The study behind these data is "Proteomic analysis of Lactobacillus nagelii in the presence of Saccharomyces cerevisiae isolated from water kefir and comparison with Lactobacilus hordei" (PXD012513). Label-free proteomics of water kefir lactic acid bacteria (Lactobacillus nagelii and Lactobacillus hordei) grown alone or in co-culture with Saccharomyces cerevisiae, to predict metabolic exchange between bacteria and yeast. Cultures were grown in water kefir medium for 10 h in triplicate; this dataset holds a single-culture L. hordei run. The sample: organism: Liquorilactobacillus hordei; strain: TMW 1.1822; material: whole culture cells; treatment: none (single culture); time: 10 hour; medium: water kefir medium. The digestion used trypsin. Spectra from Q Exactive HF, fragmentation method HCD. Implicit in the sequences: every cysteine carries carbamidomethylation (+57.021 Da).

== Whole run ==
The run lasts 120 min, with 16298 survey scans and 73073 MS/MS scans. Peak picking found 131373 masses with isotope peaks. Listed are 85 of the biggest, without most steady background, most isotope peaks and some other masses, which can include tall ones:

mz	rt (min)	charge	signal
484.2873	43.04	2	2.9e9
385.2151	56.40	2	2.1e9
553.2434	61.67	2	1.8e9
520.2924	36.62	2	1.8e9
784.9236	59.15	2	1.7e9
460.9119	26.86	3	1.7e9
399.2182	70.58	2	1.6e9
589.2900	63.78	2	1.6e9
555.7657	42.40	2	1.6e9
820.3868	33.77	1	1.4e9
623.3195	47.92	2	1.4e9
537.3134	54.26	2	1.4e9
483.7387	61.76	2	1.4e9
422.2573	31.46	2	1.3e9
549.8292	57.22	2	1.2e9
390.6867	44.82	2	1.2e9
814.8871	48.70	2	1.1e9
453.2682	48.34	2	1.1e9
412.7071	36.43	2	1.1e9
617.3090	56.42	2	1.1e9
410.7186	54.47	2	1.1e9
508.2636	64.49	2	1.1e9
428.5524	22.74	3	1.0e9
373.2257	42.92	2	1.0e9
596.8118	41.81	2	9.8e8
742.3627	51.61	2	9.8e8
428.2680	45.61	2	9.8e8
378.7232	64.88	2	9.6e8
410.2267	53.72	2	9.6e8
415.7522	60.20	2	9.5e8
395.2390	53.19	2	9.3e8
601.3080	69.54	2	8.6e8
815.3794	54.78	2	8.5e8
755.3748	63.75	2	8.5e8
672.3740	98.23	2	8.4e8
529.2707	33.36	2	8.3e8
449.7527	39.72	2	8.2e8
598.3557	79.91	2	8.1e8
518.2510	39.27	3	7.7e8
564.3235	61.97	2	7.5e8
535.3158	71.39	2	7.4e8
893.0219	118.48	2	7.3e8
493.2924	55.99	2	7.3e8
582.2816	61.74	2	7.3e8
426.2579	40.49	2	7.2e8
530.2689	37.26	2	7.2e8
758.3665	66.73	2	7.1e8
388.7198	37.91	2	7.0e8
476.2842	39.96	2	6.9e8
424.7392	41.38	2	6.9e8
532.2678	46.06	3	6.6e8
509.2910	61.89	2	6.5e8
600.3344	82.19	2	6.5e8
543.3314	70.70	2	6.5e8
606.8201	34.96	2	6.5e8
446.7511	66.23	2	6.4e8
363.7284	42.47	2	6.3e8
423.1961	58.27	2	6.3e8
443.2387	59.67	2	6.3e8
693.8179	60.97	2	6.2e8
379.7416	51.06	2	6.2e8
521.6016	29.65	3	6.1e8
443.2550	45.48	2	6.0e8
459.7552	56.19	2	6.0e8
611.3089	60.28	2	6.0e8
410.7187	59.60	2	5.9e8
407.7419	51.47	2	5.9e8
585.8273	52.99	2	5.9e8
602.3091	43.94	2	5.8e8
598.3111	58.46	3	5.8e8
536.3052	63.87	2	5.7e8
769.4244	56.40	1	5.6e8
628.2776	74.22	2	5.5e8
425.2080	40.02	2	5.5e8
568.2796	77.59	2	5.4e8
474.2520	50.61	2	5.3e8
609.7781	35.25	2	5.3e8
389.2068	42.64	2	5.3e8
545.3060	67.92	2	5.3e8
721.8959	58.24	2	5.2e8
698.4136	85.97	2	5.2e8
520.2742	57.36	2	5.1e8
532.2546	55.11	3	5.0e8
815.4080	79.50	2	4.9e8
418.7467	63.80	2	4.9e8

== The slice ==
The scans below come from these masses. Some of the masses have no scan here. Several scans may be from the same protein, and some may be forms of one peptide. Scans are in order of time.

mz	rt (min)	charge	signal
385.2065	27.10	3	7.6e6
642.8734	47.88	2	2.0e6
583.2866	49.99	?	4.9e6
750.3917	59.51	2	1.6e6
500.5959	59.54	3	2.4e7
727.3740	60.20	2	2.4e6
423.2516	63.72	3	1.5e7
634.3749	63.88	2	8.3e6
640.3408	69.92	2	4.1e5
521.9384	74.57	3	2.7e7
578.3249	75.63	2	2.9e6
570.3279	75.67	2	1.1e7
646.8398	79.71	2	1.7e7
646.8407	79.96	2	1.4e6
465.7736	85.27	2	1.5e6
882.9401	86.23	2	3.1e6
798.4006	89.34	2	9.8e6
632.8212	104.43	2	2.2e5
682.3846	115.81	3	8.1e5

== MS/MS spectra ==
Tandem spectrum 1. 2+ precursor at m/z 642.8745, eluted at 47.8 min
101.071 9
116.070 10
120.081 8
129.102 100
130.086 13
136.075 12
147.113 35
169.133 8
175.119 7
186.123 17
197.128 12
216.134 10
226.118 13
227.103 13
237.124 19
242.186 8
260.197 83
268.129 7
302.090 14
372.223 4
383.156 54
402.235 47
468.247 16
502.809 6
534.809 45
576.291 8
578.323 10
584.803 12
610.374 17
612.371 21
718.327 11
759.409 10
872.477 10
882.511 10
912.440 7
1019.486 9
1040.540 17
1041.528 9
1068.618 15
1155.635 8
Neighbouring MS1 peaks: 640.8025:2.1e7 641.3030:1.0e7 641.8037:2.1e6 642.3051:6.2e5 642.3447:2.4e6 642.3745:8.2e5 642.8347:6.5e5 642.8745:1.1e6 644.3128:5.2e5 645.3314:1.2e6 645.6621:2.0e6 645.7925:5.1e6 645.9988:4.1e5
Peak assignments: 147.113 (y1) | 402.235 (y4) | 612.371 (y6) | 759.409 (y7) | 872.477 (y8) | 1068.618 (y10) | 534.809 (y10^2) | 1155.635 (y11) | 578.323 (y11^2) | 216.134 (b2) | 882.511 (b8) | 129.102 (y1-H2O) | 130.086 (y1-NH3) | 502.809 (y10-CH4SO^2) | 610.374 (precursor-CH4SO^2)
Possible peptides:
1. KSPVIM(ox)PIPGTK with an M+1 precursor: almost certain, 99%
From: Aldo/keto reductase (BSQ49_00595, A0A3Q8C8E5, Liquorilactobacillus hordei)

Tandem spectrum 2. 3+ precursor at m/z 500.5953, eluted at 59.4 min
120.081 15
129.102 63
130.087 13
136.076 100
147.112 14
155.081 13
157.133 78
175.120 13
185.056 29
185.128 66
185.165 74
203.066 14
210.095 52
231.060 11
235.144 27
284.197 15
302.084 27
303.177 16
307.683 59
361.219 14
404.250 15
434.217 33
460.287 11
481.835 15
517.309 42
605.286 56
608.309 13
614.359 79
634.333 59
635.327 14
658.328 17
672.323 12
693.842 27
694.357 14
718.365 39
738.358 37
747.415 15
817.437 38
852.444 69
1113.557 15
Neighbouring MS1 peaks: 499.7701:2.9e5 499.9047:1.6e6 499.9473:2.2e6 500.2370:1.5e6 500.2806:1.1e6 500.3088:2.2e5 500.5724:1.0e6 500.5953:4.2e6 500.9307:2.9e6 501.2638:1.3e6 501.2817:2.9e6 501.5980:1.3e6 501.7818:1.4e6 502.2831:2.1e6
Peak assignments: 147.112 (y1) | 404.250 (y3) | 852.444 (y7) | 1113.557 (y9) | 658.328 (y11^2) | 693.842 (y12^2) | 185.128 (b2) | 129.102 (y1-H2O) | 130.087 (y1-NH3) | 157.133 (a2) | 120.081 (imm(F)) | 136.076 (imm(Y))
Possible peptides:
1. IATTNFGYLDKEK: almost certain, 99%
From: Phosphatidylglycerophosphatase A (BSQ49_01125, A0A3Q8CXW2, Liquorilactobacillus hordei)
Likely also present: LVDDKAELPGVVSR, 3+, precursor 499.95. Ions: 175.120 (y1) | 361.219 (y3) | 460.287 (y4) | 517.309 (y5) | 614.359 (y6)

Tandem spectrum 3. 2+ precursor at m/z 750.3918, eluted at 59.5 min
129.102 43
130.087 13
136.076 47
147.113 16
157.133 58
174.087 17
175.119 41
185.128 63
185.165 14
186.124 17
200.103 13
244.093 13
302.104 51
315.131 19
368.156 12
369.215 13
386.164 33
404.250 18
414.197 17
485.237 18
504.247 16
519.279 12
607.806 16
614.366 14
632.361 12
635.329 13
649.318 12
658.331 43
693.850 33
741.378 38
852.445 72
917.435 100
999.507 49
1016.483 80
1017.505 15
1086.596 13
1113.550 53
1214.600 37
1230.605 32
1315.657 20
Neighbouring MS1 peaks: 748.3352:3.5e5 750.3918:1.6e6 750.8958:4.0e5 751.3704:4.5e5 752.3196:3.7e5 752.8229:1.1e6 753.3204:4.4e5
Same neutral mass as scan 2, at another charge and at about the same time. The peaks in common include that scan's b2, y1, y3, y7, y9, y11^2 and y12^2.
Peak assignments: 147.113 (y1) | 404.250 (y3) | 519.279 (y4) | 632.361 (y5) | 852.445 (y7) | 999.507 (y8) | 1113.550 (y9) | 1214.600 (y10) | 607.806 (y10^2) | 1315.657 (y11) | 658.331 (y11^2) | 693.850 (y12^2) | 185.128 (b2) | 129.102 (y1-H2O) | 130.087 (y1-NH3) | 649.318 (y11-H2O^2) | 369.215 (b4-H2O) | 157.133 (a2) | 741.378 (precursor-H2O^2) | 136.076 (imm(Y))
Possible peptides:
1. IATTNFGYLDKEK: almost certain, 99%
From: Phosphatidylglycerophosphatase A (BSQ49_01125, A0A3Q8CXW2, Liquorilactobacillus hordei)
Likely also present: AAGADVVGDDDLVQR, 2+, precursor 750.87. Ions: 175.119 (y1) | 200.103 (b3) | 386.164 (b5) | 485.237 (b6) | 917.435 (y8)

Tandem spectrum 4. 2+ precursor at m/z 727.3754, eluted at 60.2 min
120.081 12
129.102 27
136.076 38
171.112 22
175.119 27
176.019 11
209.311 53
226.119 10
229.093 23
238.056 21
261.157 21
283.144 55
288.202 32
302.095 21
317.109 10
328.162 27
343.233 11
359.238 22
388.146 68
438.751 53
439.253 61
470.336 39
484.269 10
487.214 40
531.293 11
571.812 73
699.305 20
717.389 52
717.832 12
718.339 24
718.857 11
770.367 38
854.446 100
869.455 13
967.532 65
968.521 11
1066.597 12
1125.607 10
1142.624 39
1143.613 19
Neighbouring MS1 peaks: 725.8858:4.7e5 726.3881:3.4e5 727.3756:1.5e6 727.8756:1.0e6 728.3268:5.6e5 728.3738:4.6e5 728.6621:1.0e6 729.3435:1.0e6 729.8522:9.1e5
Peak assignments: 175.119 (y1) | 288.202 (y2) | 359.238 (y3) | 531.293 (y5) | 717.389 (y7) | 854.446 (y8) | 967.532 (y9) | 484.269 (y9^2) | 1066.597 (y10) | 317.109 (b3) | 388.146 (b4) | 487.214 (b5) | 718.857 (precursor-NH3^2)
Possible peptides:
1. NSDAVIHSVGDAIR: almost certain, 99%
From: SorC family transcriptional regulator (BSQ49_03155, A0A3S6QSW4, Liquorilactobacillus hordei)

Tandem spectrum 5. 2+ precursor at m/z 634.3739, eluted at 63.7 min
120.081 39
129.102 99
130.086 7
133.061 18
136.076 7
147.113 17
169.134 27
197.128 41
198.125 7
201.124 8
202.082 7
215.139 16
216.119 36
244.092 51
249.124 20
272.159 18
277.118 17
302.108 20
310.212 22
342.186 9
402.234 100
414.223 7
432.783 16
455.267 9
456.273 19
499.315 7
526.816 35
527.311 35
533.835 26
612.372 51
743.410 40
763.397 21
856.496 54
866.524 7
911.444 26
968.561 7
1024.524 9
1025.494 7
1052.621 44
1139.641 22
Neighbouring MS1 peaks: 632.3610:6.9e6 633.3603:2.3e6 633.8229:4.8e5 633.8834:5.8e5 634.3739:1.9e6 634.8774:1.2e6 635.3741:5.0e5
Peak assignments: 147.113 (y1) | 402.234 (y4) | 612.372 (y6) | 743.410 (y7) | 856.496 (y8) | 1052.621 (y10) | 526.816 (y10^2) | 1139.641 (y11) | 866.524 (b8) | 129.102 (y1-H2O) | 130.086 (y1-NH3) | 198.125 (b2-H2O) | 310.212 (int PVI) | 342.186 (int IMP) | 455.267 (int IMPI)
Possible peptides:
1. KSPVIMPIPGTK: almost certain, 99%
From: Aldo/keto reductase (BSQ49_00595, A0A3Q8C8E5, Liquorilactobacillus hordei)

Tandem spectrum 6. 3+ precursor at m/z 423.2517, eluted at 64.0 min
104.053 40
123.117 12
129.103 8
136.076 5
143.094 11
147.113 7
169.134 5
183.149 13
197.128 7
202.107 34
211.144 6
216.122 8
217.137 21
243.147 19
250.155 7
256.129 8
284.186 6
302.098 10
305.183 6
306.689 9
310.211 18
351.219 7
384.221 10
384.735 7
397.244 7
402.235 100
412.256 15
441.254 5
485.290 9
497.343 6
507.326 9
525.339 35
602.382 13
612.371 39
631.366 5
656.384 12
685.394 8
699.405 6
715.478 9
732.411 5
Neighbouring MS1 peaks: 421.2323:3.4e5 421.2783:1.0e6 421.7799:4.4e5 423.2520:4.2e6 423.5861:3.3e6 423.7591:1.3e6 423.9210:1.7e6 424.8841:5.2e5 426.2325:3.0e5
The same neutral mass as scan 5, at another charge and at about the same time. The peaks in common include scan 5's y1, y4 and y6.
Peak assignments: 147.113 (y1) | 305.183 (y3) | 402.235 (y4) | 612.371 (y6) | 306.689 (y6^2) | 412.256 (b4) | 525.339 (b5) | 656.384 (b6) | 129.103 (y1-H2O) | 384.221 (y4-H2O) | 507.326 (b5-H2O) | 497.343 (a5) | 169.134 (int PV-CO) | 183.149 (int PI-CO) | 197.128 (int PV) | 211.144 (int PI) | 256.129 (int PGT) | 310.211 (int PVI) | 397.244 (int SPVI) | 441.254 (int PVIM) | 104.053 (imm(M))
Possible peptides:
1. KSPVIMPIPGTK: almost certain, 99%
From: Aldo/keto reductase (BSQ49_00595, A0A3Q8C8E5, Liquorilactobacillus hordei)

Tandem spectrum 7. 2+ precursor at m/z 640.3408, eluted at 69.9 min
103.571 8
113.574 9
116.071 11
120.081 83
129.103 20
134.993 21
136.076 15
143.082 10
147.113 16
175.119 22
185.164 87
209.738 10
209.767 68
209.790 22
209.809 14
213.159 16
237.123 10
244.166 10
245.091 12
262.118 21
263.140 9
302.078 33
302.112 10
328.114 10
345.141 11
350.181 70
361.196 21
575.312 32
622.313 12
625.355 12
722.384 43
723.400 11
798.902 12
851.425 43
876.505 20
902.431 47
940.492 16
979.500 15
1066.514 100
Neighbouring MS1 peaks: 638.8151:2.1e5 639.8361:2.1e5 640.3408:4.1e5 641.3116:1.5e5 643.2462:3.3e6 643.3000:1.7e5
Peak assignments: 175.119 (y1) | 575.312 (y5) | 722.384 (y6) | 851.425 (y7) | 1066.514 (y9) | 213.159 (b2) | 185.164 (a2) | 345.141 (int SQE) | 120.081 (imm(F))
Possible peptides:
1. VLSQEFGLTER with an M+1 precursor: almost certain, 99%
From: SorC family transcriptional regulator (BSQ49_03155, A0A3S6QSW4, Liquorilactobacillus hordei)

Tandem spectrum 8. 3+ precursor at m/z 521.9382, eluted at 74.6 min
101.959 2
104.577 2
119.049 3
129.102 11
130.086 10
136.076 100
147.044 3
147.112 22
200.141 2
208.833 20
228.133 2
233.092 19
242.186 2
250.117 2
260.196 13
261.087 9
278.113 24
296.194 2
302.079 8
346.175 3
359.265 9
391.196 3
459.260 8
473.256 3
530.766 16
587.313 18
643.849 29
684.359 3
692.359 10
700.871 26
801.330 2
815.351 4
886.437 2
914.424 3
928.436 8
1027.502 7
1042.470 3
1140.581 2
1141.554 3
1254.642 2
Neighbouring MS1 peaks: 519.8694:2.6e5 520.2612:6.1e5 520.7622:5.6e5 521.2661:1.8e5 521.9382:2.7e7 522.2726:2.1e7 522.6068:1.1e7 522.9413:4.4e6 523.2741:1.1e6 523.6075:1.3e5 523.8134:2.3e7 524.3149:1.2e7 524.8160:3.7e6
Peak assignments: 147.112 (y1) | 260.196 (y2) | 359.265 (y3) | 473.256 (y8^2) | 530.766 (y9^2) | 587.313 (y10^2) | 643.849 (y11^2) | 700.871 (y12^2) | 278.113 (b2) | 391.196 (b3) | 129.102 (y1-H2O) | 130.086 (y1-NH3) | 242.186 (y2-H2O) | 692.359 (y12-NH3^2) | 261.087 (b2-NH3) | 250.117 (a2) | 200.141 (int NL-CO) | 228.133 (int NL) | 136.076 (imm(Y))
Possible peptides:
1. YNLIDRADEDVLK: almost certain, 99%
From: Aldo/keto reductase (BSQ49_00595, A0A3Q8C8E5, Liquorilactobacillus hordei)

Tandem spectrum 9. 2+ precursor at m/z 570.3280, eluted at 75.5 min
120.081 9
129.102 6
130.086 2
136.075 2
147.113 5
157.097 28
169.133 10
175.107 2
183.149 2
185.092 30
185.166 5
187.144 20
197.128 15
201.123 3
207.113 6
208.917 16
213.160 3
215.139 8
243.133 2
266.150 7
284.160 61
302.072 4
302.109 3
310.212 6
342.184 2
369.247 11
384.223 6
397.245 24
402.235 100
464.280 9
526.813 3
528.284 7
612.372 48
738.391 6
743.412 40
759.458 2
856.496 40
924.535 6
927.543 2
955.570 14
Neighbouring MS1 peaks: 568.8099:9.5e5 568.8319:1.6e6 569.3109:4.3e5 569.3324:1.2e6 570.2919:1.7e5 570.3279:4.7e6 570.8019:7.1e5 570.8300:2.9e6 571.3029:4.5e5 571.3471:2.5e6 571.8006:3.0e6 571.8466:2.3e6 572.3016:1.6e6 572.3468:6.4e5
Relative to scan 5, the neutral mass is about 128.09 Da lighter. Shared peaks include scan 5's y1, y4, y6, y7, y8 and y10^2.
Peak assignments: 147.113 (y1) | 402.235 (y4) | 612.372 (y6) | 743.412 (y7) | 856.496 (y8) | 955.570 (y9) | 526.813 (y10^2) | 185.092 (b2) | 284.160 (b3) | 397.245 (b4) | 528.284 (b5) | 129.102 (y1-H2O) | 130.086 (y1-NH3) | 384.223 (y4-H2O) | 266.150 (b3-H2O) | 157.097 (a2) | 369.247 (a4) | 169.133 (int PV-CO) | 185.166 (int VI-CO) | 197.128 (int PV) | 213.160 (int VI) | 310.212 (int PVI) | 342.184 (int IMP)
Possible peptides:
1. SPVIMPIPGTK: almost certain, 99%
From: Aldo/keto reductase (BSQ49_00595, A0A3Q8C8E5, Liquorilactobacillus hordei)

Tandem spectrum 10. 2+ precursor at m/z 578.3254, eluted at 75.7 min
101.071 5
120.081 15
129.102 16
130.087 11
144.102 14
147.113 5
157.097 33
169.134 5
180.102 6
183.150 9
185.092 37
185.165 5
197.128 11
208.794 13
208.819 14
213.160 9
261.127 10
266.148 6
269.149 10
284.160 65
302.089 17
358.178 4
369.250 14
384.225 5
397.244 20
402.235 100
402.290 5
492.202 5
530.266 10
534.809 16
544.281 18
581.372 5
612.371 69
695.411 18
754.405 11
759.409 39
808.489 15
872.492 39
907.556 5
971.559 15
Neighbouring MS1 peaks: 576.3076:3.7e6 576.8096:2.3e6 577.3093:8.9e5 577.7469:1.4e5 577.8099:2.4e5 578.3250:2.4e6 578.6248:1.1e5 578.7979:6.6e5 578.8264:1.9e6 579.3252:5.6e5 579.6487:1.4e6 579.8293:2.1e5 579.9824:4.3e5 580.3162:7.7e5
Compared with scan 9, the neutral mass is about 15.99 Da heavier. Shared peaks include that scan's b2, b3, b4, y1, y4 and y6. Shifted by that mass, divided by the ion's charge: scan 9's b5 to 544.281, y7 to 759.409, y8 to 872.492, y9 to 971.559, y10^2 to 534.809.
Peak assignments: 147.113 (y1) | 402.235 (y4) | 612.371 (y6) | 759.409 (y7) | 872.492 (y8) | 971.559 (y9) | 534.809 (y10^2) | 185.092 (b2) | 284.160 (b3) | 397.244 (b4) | 544.281 (b5) | 129.102 (y1-H2O) | 130.087 (y1-NH3) | 384.225 (y4-H2O) | 695.411 (y7-CH4SO) | 808.489 (y8-CH4SO) | 907.556 (y9-CH4SO) | 266.148 (b3-H2O) | 157.097 (a2) | 369.250 (a4) | 169.134 (int PV-CO) | 185.165 (int VI-CO) | 197.128 (int PV) | 213.160 (int VI) | 261.127 (int IM(ox)) | 358.178 (int IM(ox)P)
Possible peptides:
1. SPVIM(ox)PIPGTK: almost certain, 99%
From: Aldo/keto reductase (BSQ49_00595, A0A3Q8C8E5, Liquorilactobacillus hordei)

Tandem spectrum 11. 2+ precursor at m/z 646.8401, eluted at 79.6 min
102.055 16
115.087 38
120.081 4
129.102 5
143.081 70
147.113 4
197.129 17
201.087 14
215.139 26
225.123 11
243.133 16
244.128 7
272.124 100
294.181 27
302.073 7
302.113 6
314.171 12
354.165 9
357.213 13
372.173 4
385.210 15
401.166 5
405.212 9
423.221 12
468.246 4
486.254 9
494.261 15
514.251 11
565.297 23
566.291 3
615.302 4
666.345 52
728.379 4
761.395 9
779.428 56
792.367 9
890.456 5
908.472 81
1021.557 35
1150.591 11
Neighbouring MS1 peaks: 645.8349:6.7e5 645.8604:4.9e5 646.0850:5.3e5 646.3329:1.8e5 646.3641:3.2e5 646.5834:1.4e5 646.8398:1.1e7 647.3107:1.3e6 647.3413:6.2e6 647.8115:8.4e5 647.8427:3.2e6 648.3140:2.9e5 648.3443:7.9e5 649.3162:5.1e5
Peak assignments: 147.113 (y1) | 294.181 (y2) | 423.221 (y3) | 494.261 (y4) | 565.297 (y5) | 666.345 (y6) | 779.428 (y7) | 908.472 (y8) | 1021.557 (y9) | 1150.591 (y10) | 143.081 (b2) | 272.124 (b3) | 385.210 (b4) | 514.251 (b5) | 728.379 (b7) | 129.102 (y1-H2O) | 405.212 (y3-H2O) | 890.456 (y8-H2O) | 115.087 (a2) | 244.128 (a3) | 357.213 (a4) | 486.254 (a5) | 197.129 (int LT-H2O) | 201.087 (int AE) | 215.139 (int LT) | 225.123 (int EI-H2O) | 243.133 (int EI) | 314.171 (int AEI) | 102.055 (imm(E)) | 120.081 (imm(F))
Possible peptides:
1. AAEIELTAAEFK: almost certain, 99%
From: Aldo/keto reductase (BSQ49_00595, A0A3Q8C8E5, Liquorilactobacillus hordei)

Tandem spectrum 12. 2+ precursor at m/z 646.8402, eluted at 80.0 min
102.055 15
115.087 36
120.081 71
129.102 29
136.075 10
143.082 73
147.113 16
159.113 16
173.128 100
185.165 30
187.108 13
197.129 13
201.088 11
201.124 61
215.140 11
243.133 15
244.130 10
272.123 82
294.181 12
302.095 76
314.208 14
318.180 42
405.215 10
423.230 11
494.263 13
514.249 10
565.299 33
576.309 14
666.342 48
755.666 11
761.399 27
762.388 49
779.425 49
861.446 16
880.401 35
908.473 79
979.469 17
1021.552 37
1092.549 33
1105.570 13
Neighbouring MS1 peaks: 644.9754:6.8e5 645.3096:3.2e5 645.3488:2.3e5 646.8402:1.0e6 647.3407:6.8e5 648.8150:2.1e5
The same precursor as scan 11 and at about the same time. Shared peaks include scan 11's y2, y3, y4, y5, y6, y7, y8 and y9.
Peak assignments: 147.113 (y1) | 294.181 (y2) | 423.230 (y3) | 494.263 (y4) | 565.299 (y5) | 666.342 (y6) | 779.425 (y7) | 908.473 (y8) | 1021.552 (y9) | 143.082 (b2) | 272.123 (b3) | 514.249 (b5) | 129.102 (y1-H2O) | 405.215 (y3-H2O) | 762.388 (y7-NH3) | 115.087 (a2) | 244.130 (a3) | 197.129 (int LT-H2O) | 201.088 (int AE) | 215.140 (int LT) | 243.133 (int EI) | 102.055 (imm(E)) | 120.081 (imm(F))
Possible peptides:
1. AAEIELTAAEFK: almost certain, 99%
From: Aldo/keto reductase (BSQ49_00595, A0A3Q8C8E5, Liquorilactobacillus hordei)

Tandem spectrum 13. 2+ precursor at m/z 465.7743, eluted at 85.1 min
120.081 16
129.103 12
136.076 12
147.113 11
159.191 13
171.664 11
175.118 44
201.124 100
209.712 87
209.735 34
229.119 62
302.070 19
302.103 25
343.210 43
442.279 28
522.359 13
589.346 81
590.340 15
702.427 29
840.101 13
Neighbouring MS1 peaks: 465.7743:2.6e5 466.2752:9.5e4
Peak assignments: 175.118 (y1) | 343.210 (y3) | 442.279 (y4) | 589.346 (y5) | 702.427 (y6) | 229.119 (b2) | 201.124 (a2) | 120.081 (imm(F))
Possible peptides:
1. DLLFVPAR: almost certain, 99%
From: SorC family transcriptional regulator (BSQ49_03155, A0A3S6QSW4, Liquorilactobacillus hordei)

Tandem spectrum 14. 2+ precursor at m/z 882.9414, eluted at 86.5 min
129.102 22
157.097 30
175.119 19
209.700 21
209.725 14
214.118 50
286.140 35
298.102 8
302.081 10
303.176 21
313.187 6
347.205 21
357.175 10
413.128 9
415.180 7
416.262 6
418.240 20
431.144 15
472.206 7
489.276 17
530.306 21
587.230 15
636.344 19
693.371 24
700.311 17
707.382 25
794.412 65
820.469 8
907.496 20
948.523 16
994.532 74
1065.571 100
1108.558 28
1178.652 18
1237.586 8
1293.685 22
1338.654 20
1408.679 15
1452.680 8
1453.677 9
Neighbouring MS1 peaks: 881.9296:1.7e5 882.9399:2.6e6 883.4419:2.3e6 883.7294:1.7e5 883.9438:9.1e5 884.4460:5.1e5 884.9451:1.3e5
Peak assignments: 175.119 (y1) | 303.176 (y2) | 416.262 (y3) | 530.306 (y4) | 693.371 (y5) | 794.412 (y6) | 907.496 (y7) | 994.532 (y8) | 1065.571 (y9) | 1178.652 (y10) | 1293.685 (y11) | 1408.679 (y12) | 157.097 (b2) | 286.140 (b3) | 357.175 (b4) | 472.206 (b5) | 587.230 (b6) | 700.311 (b7) | 129.102 (a2) | 415.180 (int VEAD) | 431.144 (int EADD)
Possible peptides:
1. GVEADDIASITYNIQR: almost certain, 99%
From: Phosphatidylglycerophosphatase A (BSQ49_01125, A0A3Q8CXW2, Liquorilactobacillus hordei)

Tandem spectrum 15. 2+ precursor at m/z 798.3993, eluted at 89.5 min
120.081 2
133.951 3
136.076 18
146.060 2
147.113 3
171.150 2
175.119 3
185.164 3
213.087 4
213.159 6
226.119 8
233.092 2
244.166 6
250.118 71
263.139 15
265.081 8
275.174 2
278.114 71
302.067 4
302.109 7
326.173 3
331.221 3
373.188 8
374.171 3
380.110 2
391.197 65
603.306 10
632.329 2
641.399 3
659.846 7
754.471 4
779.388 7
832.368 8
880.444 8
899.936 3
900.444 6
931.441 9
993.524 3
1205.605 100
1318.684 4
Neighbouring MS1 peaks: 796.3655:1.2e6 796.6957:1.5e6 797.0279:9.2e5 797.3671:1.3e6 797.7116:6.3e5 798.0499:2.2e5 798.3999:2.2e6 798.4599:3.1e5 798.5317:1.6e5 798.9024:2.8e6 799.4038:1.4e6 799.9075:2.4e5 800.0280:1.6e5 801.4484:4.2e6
Peak assignments: 147.113 (y1) | 275.174 (y2) | 632.329 (y5) | 779.388 (y6) | 880.444 (y7) | 993.524 (y8) | 1205.605 (y10) | 603.306 (y10^2) | 1318.684 (y11) | 659.846 (y11^2) | 278.114 (b2) | 391.197 (b3) | 373.188 (b3-H2O) | 374.171 (b3-NH3) | 250.118 (a2) | 213.087 (int PD) | 326.173 (int IPD) | 120.081 (imm(F)) | 136.076 (imm(Y))
Possible peptides:
1. NYIPDLTFEEVQK: almost certain, 99%
From: Phosphatidylglycerophosphatase A (BSQ49_01125, A0A3Q8CXW2, Liquorilactobacillus hordei)

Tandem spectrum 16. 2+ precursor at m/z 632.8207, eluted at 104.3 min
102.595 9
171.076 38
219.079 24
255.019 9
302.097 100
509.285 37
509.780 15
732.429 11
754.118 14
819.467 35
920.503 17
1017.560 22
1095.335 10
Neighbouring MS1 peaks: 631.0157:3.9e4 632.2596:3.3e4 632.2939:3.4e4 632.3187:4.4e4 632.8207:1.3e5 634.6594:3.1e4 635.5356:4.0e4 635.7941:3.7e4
Peak assignments: 732.429 (y6) | 819.467 (y7) | 920.503 (y8) | 1017.560 (y9) | 509.285 (y9^2) | 219.079 (a2)
Possible peptides:
1. DMPTSVIEMLK with an M+1 precursor: highly likely, 90%
From: SorC family transcriptional regulator (BSQ49_03155, A0A3S6QSW4, Liquorilactobacillus hordei)

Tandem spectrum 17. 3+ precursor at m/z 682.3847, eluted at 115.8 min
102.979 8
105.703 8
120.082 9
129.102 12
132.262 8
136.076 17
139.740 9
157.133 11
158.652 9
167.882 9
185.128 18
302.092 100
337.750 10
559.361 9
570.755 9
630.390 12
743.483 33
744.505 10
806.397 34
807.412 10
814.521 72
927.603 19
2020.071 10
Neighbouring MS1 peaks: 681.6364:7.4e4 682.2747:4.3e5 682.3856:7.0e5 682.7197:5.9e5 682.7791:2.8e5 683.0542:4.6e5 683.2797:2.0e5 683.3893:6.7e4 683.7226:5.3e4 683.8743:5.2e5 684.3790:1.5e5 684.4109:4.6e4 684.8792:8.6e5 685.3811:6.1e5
Peak assignments: 559.361 (y4) | 630.390 (y5) | 743.483 (y6) | 814.521 (y7) | 927.603 (y8) | 185.128 (b2) | 806.397 (b8) | 129.102 (y1-H2O) | 157.133 (a2) | 136.076 (imm(Y))
Possible peptides:
1. IADKYGASPSQIALAWLLK: highly likely, 90%
From: Aldo/keto reductase (BSQ49_00595, A0A3Q8C8E5, Liquorilactobacillus hordei)

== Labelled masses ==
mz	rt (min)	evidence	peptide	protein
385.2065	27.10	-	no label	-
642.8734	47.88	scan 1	KSPVIM(ox)PIPGTK with an M+1 precursor	Aldo/keto reductase (A0A3Q8C8E5)
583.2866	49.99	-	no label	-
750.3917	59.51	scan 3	IATTNFGYLDKEK	Phosphatidylglycerophosphatase A (A0A3Q8CXW2)
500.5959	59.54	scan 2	IATTNFGYLDKEK	Phosphatidylglycerophosphatase A (A0A3Q8CXW2)
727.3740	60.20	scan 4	NSDAVIHSVGDAIR	SorC family transcriptional regulator (A0A3S6QSW4)
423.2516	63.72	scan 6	KSPVIMPIPGTK	Aldo/keto reductase (A0A3Q8C8E5)
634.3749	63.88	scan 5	KSPVIMPIPGTK	Aldo/keto reductase (A0A3Q8C8E5)
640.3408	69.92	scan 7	VLSQEFGLTER with an M+1 precursor	SorC family transcriptional regulator (A0A3S6QSW4)
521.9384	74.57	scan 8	YNLIDRADEDVLK	Aldo/keto reductase (A0A3Q8C8E5)
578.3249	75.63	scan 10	SPVIM(ox)PIPGTK	Aldo/keto reductase (A0A3Q8C8E5)
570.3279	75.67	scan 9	SPVIMPIPGTK	Aldo/keto reductase (A0A3Q8C8E5)
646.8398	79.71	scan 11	AAEIELTAAEFK	Aldo/keto reductase (A0A3Q8C8E5)
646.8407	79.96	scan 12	AAEIELTAAEFK	Aldo/keto reductase (A0A3Q8C8E5)
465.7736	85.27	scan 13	DLLFVPAR	SorC family transcriptional regulator (A0A3S6QSW4)
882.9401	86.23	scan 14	GVEADDIASITYNIQR	Phosphatidylglycerophosphatase A (A0A3Q8CXW2)
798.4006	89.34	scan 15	NYIPDLTFEEVQK	Phosphatidylglycerophosphatase A (A0A3Q8CXW2)
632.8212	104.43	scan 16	DMPTSVIEMLK with an M+1 precursor	SorC family transcriptional regulator (A0A3S6QSW4)
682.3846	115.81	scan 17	IADKYGASPSQIALAWLLK	Aldo/keto reductase (A0A3Q8C8E5)

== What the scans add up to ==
- Scans 1, 5, 6, 8, 9, 10, 11, 12 and 17: 5 peptides of Aldo/keto reductase (BSQ49_00595, A0A3Q8C8E5, Liquorilactobacillus hordei). These scans cover residues 180-192, 221-251 and 262-273 of its 279 residues.
- Scans 2, 3, 14 and 15: 3 peptides of Phosphatidylglycerophosphatase A (BSQ49_01125, A0A3Q8CXW2, Liquorilactobacillus hordei). These scans cover residues 25-53 and 116-128 of its 167 residues.
- Scans 4, 7, 13 and 16: 4 peptides of SorC family transcriptional regulator (BSQ49_03155, A0A3S6QSW4, Liquorilactobacillus hordei). These scans cover residues 39-49, 170-177, 235-248 and 254-264 of its 342 residues.